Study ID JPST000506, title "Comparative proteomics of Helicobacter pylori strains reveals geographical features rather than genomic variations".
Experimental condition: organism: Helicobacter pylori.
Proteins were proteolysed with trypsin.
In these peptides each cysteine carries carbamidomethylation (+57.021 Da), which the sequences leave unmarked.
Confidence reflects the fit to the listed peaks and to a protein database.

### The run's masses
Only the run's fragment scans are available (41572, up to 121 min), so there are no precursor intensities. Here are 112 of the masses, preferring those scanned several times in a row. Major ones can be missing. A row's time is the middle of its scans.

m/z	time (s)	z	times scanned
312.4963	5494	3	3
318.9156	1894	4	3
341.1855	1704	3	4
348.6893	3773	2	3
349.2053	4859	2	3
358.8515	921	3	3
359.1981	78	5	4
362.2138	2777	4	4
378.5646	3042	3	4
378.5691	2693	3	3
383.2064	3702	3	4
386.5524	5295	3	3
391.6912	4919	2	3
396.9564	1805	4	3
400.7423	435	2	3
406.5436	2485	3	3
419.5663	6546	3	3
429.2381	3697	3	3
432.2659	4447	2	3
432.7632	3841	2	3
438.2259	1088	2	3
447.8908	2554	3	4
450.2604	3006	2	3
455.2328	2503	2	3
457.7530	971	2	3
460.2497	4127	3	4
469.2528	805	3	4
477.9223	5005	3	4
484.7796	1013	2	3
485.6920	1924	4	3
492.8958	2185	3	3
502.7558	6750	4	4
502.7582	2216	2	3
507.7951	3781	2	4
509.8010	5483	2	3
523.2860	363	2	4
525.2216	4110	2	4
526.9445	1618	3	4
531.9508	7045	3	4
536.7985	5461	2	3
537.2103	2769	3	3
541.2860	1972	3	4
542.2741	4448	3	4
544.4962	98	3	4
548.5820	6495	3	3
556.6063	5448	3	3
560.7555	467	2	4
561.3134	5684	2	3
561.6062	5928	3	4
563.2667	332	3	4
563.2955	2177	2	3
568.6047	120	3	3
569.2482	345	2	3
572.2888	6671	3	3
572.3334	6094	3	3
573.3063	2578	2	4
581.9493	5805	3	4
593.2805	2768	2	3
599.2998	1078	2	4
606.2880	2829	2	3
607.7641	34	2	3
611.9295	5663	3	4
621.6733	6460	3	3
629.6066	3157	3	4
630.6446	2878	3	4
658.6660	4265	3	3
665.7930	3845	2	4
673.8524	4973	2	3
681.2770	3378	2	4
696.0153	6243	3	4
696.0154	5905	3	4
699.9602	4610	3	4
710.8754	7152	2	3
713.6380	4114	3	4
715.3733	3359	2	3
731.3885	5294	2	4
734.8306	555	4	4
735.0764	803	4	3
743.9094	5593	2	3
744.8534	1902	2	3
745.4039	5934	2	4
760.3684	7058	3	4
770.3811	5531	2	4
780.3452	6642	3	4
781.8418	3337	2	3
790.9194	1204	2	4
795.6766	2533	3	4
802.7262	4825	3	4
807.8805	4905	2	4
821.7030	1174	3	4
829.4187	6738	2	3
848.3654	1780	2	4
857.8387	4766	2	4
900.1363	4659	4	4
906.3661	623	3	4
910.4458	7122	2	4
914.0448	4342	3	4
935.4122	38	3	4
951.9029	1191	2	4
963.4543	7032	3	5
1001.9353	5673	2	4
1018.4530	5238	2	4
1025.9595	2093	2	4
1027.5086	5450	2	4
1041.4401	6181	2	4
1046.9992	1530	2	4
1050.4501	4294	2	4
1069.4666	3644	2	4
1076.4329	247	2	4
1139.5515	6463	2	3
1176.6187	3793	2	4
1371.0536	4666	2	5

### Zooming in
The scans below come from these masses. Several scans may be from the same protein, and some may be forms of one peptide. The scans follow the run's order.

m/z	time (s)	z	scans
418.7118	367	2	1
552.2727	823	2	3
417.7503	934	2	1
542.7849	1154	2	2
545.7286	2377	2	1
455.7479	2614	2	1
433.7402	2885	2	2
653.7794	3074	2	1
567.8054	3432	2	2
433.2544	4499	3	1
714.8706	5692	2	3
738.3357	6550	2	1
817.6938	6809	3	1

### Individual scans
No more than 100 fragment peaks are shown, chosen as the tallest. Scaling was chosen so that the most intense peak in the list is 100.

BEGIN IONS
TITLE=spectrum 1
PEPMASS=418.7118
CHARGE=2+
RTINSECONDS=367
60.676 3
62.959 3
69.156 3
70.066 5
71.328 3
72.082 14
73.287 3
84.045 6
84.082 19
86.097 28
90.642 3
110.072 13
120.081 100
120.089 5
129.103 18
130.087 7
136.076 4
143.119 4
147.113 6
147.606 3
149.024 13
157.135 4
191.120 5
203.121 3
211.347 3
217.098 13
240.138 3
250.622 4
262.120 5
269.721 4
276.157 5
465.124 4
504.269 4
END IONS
Annotation: 84.05 [Imm-E-H2O] | 84.08 [Imm-K-NH3] | 86.10 [Imm-L/I] | 120.08 [Imm-F] | 129.10 [y1-H2O] | 130.09 [y1-NH3] | 147.11 [y1] | 262.12 [b2] | 276.16 [y2] | 504.27 [y4]
Rank 1: FNALDEK
P(correct): 0.75
Other possibilities: FNAIDEK (confidence 0.20)
Protein: Uncharacterized protein (F7218_07385, A0A7K1P208)

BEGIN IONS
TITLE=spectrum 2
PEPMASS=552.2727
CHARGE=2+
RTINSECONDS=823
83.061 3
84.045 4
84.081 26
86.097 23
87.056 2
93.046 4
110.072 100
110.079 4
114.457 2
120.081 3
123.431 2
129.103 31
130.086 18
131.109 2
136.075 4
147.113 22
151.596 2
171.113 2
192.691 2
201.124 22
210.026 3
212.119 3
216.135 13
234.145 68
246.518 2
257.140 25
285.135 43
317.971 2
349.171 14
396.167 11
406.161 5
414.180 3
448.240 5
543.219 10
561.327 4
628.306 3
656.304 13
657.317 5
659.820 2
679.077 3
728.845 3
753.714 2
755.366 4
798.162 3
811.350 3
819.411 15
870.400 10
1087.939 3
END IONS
Annotation: 84.05 [Imm-E-H2O] | 84.08 [Imm-K-NH3] | 86.10 [Imm-L/I] | 110.07 [Imm-H] | 120.08 [Imm-F] | 129.10 [y1-H2O] | 130.09 [y1-NH3] | 147.11 [y1] | 216.14 [y2-H2O] | 234.15 [y2] | 257.14 [a2] | 285.14 [b2] | 349.17 [y3] | 396.17 [b3-H2O] | 406.16 [int FEE] | 414.18 [b3] | 448.24 [y4] | 543.22 [b4] | 561.33 [y5] | 628.31 [a5] | 656.30 [b5] | 755.37 [b6] | 819.41 [y7] | 870.40 [b7]
Rank 1: HFEEIVDSK
P(correct): 0.99
Protein: DNA topoisomerase 1 (topA, Q9ZMV7)

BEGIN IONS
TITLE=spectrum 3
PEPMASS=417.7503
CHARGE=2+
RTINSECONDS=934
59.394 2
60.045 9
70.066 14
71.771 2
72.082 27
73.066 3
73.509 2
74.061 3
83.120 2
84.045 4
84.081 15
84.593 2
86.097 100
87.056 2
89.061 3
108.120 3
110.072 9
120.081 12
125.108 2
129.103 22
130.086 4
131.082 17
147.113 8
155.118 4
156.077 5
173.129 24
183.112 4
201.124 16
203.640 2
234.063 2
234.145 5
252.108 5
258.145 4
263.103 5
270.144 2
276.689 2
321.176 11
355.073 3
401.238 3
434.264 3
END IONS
Annotation: 60.05 [Imm-S] | 84.08 [Imm-K-NH3] | 86.10 [Imm-L/I] | 129.10 [y1-H2O] | 130.09 [y1-NH3] | 147.11 [y1] | 173.13 [a2] | 183.11 [b2-H2O] | 201.12 [b2] | 234.15 [y2] | 270.14 [b3-H2O] | 321.18 [y3] | 401.24 [b4] | 434.26 [y4]
Rank 1: LSSLISSK
P(correct): 0.99
Protein: a variant or close relative of DNA topoisomerase 1 (topA, Q9ZMV7)

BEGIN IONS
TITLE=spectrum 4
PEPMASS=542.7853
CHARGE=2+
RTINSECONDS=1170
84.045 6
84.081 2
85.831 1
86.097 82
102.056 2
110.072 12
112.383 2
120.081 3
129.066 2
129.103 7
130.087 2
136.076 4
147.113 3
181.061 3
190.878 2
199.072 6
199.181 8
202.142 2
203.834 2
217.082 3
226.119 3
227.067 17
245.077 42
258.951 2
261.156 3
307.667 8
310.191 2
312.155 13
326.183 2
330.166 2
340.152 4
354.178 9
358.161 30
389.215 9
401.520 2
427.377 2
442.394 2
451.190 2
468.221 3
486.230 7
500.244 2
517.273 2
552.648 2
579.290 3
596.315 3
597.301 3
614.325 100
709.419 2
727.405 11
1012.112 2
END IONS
Annotation: 84.05 [Imm-E-H2O] | 84.08 [Imm-K-NH3] | 86.10 [Imm-L/I] | 102.06 [a1] | 129.07 [int GA] | 129.10 [y1-H2O] | 130.09 [y1-NH3] | 147.11 [y1] | 217.08 [a2] | 226.12 [int PQ] | 227.07 [b2-H2O] | 245.08 [b2] | 261.16 [y2] | 307.67 [y6++] | 330.17 [a3] | 340.15 [b3-H2O] | 354.18 [int PQGA] | 358.16 [b3] | 389.22 [y4] | 468.22 [int PQGAN] | 500.24 [y5-NH3] | 517.27 [y5] | 597.30 [y6-NH3] | 614.33 [y6] | 727.41 [y7]
Rank 1: EDIIPQGANK
P(correct): 0.99
Protein: NADH-quinone oxidoreductase subunit H (nuoH, O25857)

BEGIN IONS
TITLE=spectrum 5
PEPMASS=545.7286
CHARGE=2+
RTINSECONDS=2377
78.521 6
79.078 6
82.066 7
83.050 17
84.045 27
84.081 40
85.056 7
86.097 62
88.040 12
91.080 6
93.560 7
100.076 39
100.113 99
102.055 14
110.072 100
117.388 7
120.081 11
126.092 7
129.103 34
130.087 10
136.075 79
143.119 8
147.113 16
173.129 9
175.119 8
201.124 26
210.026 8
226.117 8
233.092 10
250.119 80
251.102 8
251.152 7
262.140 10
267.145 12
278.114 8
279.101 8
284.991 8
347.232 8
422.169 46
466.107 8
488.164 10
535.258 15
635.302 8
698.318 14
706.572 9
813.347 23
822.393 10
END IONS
Annotation: 84.08 [Imm-K-NH3] | 86.10 [Imm-L/I] | 88.04 [Imm-D] | 129.10 [y1-H2O] | 130.09 [y1-NH3] | 136.08 [Imm-Y] | 147.11 [y1] | 250.12 [a2] | 262.14 [y2] | 278.11 [b2] | 422.17 [y3] | 535.26 [y4] | 698.32 [y5] | 813.35 [y6]
Rank 1: NYDYICDK
P(correct): 0.99
Protein: UDP-N-acetylenolpyruvoylglucosamine reductase (murB, A0ABD7CEN1)

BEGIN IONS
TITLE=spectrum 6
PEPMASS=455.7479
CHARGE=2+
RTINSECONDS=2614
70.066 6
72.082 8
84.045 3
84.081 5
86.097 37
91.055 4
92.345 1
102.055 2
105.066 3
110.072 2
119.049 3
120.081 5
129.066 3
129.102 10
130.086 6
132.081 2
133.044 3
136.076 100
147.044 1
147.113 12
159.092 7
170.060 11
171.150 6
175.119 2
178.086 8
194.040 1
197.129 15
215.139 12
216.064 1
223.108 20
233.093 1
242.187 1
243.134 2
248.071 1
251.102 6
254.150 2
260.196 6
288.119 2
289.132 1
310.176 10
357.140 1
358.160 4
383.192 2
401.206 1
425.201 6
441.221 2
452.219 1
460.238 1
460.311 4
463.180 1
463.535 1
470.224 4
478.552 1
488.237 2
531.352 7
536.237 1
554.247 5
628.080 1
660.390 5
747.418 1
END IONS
Annotation: 84.05 [Imm-E-H2O] | 84.08 [Imm-K-NH3] | 86.10 [Imm-L/I] | 102.06 [Imm-E] | 129.10 [y1-H2O] | 130.09 [y1-NH3] | 136.08 [Imm-Y] | 147.11 [y1] | 223.11 [a2] | 233.09 [b2-H2O] | 242.19 [y2-H2O] | 251.10 [b2] | 260.20 [y2] | 288.12 [int SEA] | 460.31 [y4] | 531.35 [y5] | 660.39 [y6] | 747.42 [y7]
Rank 1: YSEASLIK
P(correct): 0.99
Protein: DNA topoisomerase 1 (topA, Q9ZMV7)

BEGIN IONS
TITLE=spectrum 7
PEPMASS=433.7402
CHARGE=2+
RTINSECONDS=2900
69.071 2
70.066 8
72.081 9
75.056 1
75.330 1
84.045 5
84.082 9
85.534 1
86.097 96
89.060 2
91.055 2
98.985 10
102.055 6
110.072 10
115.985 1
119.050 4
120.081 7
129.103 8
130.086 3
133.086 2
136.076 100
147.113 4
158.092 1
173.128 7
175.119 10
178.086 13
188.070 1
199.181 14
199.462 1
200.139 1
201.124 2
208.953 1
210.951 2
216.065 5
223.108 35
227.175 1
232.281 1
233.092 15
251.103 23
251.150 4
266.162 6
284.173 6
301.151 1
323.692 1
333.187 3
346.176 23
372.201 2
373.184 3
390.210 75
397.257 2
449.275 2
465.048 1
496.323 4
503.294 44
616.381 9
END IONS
Annotation: 86.10 [Imm-L/I] | 136.08 [Imm-Y] | 158.09 [y1-NH3] | 173.13 [int SL-CO] | 175.12 [y1] | 199.18 [int LI-CO] | 201.12 [int SL] | 223.11 [a2] | 227.18 [int LI] | 233.09 [b2-H2O] | 251.10 [b2] | 333.19 [y3] | 346.18 [b3-H2O] | 372.20 [y4-H2O] | 373.18 [y4-NH3] | 390.21 [y4] | 503.29 [y5] | 616.38 [y6]
Rank 1: YSLIGSAR
P(correct): 0.99
Protein: NADH-quinone oxidoreductase subunit H (nuoH, O25857)

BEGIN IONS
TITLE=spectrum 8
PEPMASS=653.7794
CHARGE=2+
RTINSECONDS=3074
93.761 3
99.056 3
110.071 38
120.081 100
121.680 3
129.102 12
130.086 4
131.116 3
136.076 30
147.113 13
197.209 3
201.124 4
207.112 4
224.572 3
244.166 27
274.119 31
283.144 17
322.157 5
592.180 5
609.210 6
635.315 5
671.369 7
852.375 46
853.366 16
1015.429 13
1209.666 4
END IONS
Annotation: 120.08 [Imm-F] | 129.10 [y1-H2O] | 130.09 [y1-NH3] | 136.08 [Imm-Y] | 147.11 [y1] | 244.17 [y2] | 274.12 [b3-H2O] | 635.32 [y5] | 852.38 [y7] | 1015.43 [y8]
Rank 1: GSFYGCNNYPK
P(correct): 0.99
Protein: DNA topoisomerase 1 (topA, Q9ZMV7)

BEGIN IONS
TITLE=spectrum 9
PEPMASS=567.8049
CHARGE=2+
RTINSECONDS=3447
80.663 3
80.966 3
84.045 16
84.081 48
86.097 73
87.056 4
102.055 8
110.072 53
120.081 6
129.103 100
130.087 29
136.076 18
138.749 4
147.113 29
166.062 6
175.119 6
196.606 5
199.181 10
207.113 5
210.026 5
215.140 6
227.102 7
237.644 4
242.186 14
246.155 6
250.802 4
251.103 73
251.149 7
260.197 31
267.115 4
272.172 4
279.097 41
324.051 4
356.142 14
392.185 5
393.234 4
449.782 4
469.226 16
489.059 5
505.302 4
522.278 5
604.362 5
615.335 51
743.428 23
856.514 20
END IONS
Annotation: 84.05 [Imm-E-H2O] | 84.08 [Imm-K-NH3] | 86.10 [Imm-L/I] | 102.06 [Imm-E] | 129.10 [y1-H2O] | 130.09 [y1-NH3] | 136.08 [Imm-Y] | 147.11 [y1] | 227.10 [int PE] | 242.19 [y2-H2O] | 251.10 [a2] | 260.20 [y2] | 279.10 [b2] | 356.14 [int PEE] | 392.19 [b3] | 615.34 [y5] | 743.43 [y6] | 856.51 [y7]
Rank 1: DYLKPEELK
P(correct): 0.99
Protein: DNA topoisomerase 1 (topA, Q9ZMV7)

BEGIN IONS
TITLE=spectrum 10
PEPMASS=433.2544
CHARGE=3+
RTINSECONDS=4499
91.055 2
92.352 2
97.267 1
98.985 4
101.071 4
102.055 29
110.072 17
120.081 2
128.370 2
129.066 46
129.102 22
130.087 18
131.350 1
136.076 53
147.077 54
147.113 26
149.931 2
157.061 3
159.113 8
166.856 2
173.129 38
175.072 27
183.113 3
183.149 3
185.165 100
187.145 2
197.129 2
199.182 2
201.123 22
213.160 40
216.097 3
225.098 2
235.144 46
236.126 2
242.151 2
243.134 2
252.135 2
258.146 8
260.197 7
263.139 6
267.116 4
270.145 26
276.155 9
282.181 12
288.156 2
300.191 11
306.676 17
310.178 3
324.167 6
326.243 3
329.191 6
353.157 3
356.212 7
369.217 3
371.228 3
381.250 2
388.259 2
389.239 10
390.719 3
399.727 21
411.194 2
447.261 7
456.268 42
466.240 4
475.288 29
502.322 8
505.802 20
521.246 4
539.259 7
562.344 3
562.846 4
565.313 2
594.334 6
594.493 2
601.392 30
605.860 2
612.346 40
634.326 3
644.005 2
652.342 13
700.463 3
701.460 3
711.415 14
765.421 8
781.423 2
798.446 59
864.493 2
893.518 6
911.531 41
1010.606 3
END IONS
Annotation: 101.07 [Imm-Q] | 110.07 [Imm-H] | 129.10 [y1-H2O] | 130.09 [y1-NH3] | 147.08 [a2] | 147.11 [y1] | 157.06 [b2-H2O] | 173.13 [int SL-CO] | 175.07 [b2] | 183.11 [int SL-H2O] | 185.17 [int LV-CO] | 201.12 [int SL] | 213.16 [int LV] | 216.10 [int SQ] | 225.10 [int HS] | 242.15 [int QI] | 260.20 [y2] | 270.15 [b3-H2O] | 282.18 [int SLV-H2O] | 288.16 [b3] | 300.19 [int SLV] | 306.68 [y5++] | 324.17 [int SVH] | 326.24 [int LVL] | 353.16 [int HSQ] | 356.21 [y6++] | 369.22 [b4-H2O] | 371.23 [y3-NH3] | 388.26 [y3] | 390.72 [y7-H2O++] | 399.73 [y7++] | 447.26 [y8-H2O++] | 456.27 [y8++] | 466.24 [int HSQI] | 475.29 [y4] | 505.80 [y9++] | 562.34 [y10++] | 562.85 [y10++ M+1] | 594.33 [y5-H2O] | 605.86 [y11++] | 612.35 [y5] | 711.42 [y6] | 781.42 [y7-NH3] | 798.45 [y7] | 893.52 [y8-H2O] | 911.53 [y8] | 1010.61 [y9]
Rank 1: SSLVLSVHSQIK
P(correct): 0.99
Protein: Uncharacterized protein (F7218_07385, A0A7K1P208)
Further peaks fit a co-eluting peptide: YVVLIEK, 2+, precursor 432.27. Ions: 263.14 [b2] | 276.16 [y2] | 389.24 [y3] | 502.32 [y4] | 601.39 [y5] | 700.46 [y6]

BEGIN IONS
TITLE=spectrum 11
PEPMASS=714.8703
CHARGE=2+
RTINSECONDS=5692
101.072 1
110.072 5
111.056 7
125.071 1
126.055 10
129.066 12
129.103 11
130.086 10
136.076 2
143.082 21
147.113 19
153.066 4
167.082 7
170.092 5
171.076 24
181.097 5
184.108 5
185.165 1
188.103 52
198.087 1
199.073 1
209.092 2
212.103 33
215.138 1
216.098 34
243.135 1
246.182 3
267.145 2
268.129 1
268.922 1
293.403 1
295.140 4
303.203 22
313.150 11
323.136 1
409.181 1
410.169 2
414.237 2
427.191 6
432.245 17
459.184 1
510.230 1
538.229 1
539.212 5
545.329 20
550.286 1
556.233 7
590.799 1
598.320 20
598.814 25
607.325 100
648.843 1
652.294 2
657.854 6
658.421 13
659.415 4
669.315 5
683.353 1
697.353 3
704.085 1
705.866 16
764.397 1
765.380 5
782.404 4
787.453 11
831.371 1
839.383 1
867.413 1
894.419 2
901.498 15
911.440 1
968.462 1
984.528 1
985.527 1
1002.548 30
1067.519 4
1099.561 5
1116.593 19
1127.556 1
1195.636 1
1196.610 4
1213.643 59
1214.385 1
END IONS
Annotation: 129.10 [y1-H2O] | 130.09 [y1-NH3] | 147.11 [y1] | 184.11 [int PN-CO] | 188.10 [a2] | 198.09 [b2-H2O] | 199.07 [b2-NH3] | 212.10 [int PN] | 215.14 [int EI-CO] | 216.10 [b2] | 243.14 [int EI] | 246.18 [y2] | 295.14 [b3-H2O] | 313.15 [b3] | 409.18 [b4-H2O] | 410.17 [b4-NH3] | 427.19 [b4] | 550.29 [y10-NH3++] | 598.32 [y11-H2O++] | 598.81 [y11-NH3++] | 607.33 [y11++] | 648.84 [y12-H2O++] | 657.85 [y12++] | 705.87 [p-H2O++] | 984.53 [y9-H2O] | 985.53 [y9-NH3] | 1002.55 [y9] | 1099.56 [y10-NH3] | 1116.59 [y10] | 1195.64 [y11-H2O] | 1196.61 [y11-NH3] | 1213.64 [y11]
Rank 1: NTPNANEIIESVK
P(correct): 0.99
Protein: a variant or close relative of DNA topoisomerase 1 (topA, Q9ZMV7)

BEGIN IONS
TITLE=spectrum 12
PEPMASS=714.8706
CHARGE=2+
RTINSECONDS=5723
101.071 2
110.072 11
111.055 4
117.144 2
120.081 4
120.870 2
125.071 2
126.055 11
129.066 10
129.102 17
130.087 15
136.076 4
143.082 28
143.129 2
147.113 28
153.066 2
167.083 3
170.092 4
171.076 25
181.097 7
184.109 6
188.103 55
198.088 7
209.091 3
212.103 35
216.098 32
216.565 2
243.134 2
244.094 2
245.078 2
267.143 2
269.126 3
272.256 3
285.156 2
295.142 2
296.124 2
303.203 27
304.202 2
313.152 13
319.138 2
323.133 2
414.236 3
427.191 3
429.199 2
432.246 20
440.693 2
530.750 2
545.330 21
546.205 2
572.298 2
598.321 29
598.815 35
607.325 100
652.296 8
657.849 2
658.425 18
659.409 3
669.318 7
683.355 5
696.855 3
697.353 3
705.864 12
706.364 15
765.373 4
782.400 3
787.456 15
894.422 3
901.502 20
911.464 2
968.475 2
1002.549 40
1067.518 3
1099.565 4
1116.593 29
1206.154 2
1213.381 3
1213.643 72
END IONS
The same precursor as scan 11. The peaks in common include that scan's b3, b4, y1, y9, y10, y11, y11++ and y12++.
Annotation: 129.10 [y1-H2O] | 130.09 [y1-NH3] | 147.11 [y1] | 184.11 [int PN-CO] | 188.10 [a2] | 198.09 [b2-H2O] | 212.10 [int PN] | 216.10 [b2] | 243.13 [int EI] | 244.09 [int NE] | 285.16 [a3] | 295.14 [b3-H2O] | 296.12 [b3-NH3] | 313.15 [b3] | 427.19 [b4] | 598.32 [y11-H2O++] | 598.82 [y11-NH3++] | 607.33 [y11++] | 657.85 [y12++] | 705.86 [p-H2O++] | 706.36 [p-NH3++] | 1002.55 [y9] | 1099.57 [y10-NH3] | 1116.59 [y10] | 1213.64 [y11]
Rank 1: NTPNANEIIESVK
P(correct): 0.90
Protein: a variant or close relative of DNA topoisomerase 1 (topA, Q9ZMV7)

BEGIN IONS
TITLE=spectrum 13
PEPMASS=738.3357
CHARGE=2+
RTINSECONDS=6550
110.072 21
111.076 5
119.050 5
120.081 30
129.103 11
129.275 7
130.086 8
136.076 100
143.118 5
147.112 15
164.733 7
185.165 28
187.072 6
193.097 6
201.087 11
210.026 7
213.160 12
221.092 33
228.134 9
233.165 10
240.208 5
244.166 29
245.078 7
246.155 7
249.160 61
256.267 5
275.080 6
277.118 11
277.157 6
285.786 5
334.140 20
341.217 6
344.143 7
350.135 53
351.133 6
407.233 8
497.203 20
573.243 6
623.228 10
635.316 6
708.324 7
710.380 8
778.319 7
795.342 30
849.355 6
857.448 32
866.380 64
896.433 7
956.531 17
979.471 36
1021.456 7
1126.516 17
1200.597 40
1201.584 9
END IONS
Annotation: 120.08 [Imm-F] | 129.10 [y1-H2O] | 130.09 [y1-NH3] | 136.08 [Imm-Y] | 147.11 [y1] | 187.07 [int GE] | 193.10 [a2] | 221.09 [b2] | 244.17 [y2] | 275.08 [int CN] | 277.12 [int EF] | 334.14 [int GEF] | 350.14 [b3] | 407.23 [y3] | 497.20 [b4] | 635.32 [y5] | 778.32 [y6-NH3] | 795.34 [y6] | 849.36 [y7-NH3] | 866.38 [y7] | 979.47 [y8]
Rank 1: YGEFIACNNYPK
P(correct): 0.99
Protein: DNA topoisomerase 1 (topA, Q9ZMV7)

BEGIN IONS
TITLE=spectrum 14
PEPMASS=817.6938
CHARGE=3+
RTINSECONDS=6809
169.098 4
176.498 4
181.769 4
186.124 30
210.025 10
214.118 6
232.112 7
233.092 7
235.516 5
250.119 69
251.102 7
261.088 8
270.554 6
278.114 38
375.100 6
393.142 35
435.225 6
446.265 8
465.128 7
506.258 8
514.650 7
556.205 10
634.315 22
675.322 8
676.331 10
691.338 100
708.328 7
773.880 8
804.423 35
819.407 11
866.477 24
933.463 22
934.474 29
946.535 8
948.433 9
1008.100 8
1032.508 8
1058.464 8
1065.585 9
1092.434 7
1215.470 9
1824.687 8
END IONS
Annotation: 186.12 [int KG] | 250.12 [a2] | 261.09 [b2-NH3] | 278.11 [b2] | 393.14 [b3] | 435.23 [y4] | 506.26 [y5] | 556.21 [b4] | 634.32 [y7] | 691.34 [y8] | 804.42 [y9] | 933.46 [y10] | 934.47 [y10 M+1]
Rank 1: NYDYICDKGECVEIGGAANSSK as its M+1 isotope
P(correct): 0.90
Protein: UDP-N-acetylenolpyruvoylglucosamine reductase (murB, A0ABD7CEN1)

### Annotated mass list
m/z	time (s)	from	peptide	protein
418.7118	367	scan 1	FNALDEK (I or L uncertain)	Uncharacterized protein (A0A7K1P208)
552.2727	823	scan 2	HFEEIVDSK	topA
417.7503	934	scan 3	LSSLISSK	a variant or close relative of topA
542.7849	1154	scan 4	EDIIPQGANK	nuoH
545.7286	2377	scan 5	NYDYICDK	murB
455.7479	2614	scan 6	YSEASLIK	topA
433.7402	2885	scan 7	YSLIGSAR	nuoH
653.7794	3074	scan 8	GSFYGCNNYPK	topA
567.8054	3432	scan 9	DYLKPEELK	topA
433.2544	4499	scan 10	SSLVLSVHSQIK	Uncharacterized protein (A0A7K1P208)
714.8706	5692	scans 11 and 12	NTPNANEIIESVK	a variant or close relative of topA
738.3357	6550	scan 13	YGEFIACNNYPK	topA
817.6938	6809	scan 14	NYDYICDKGECVEIGGAANSSK as its M+1 isotope	murB

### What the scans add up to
- Scans 1 and 10: 2 peptides of Uncharacterized protein (F7218_07385, A0A7K1P208). These scans cover residues 100-111 and 149-155 of its 342 residues.
- Scans 2, 3, 6, 8, 9, 11, 12 and 13: 7 peptides of DNA topoisomerase 1 (topA, Q9ZMV7) or of its close relatives.
- Scans 4 and 7: 2 peptides of NADH-quinone oxidoreductase subunit H (nuoH, O25857). These scans cover residues 65-74 and 144-151 of its 329 residues.
- Scans 5 and 14: 2 peptides of UDP-N-acetylenolpyruvoylglucosamine reductase (murB, A0ABD7CEN1). These scans cover residues 59-80 of its 259 residues.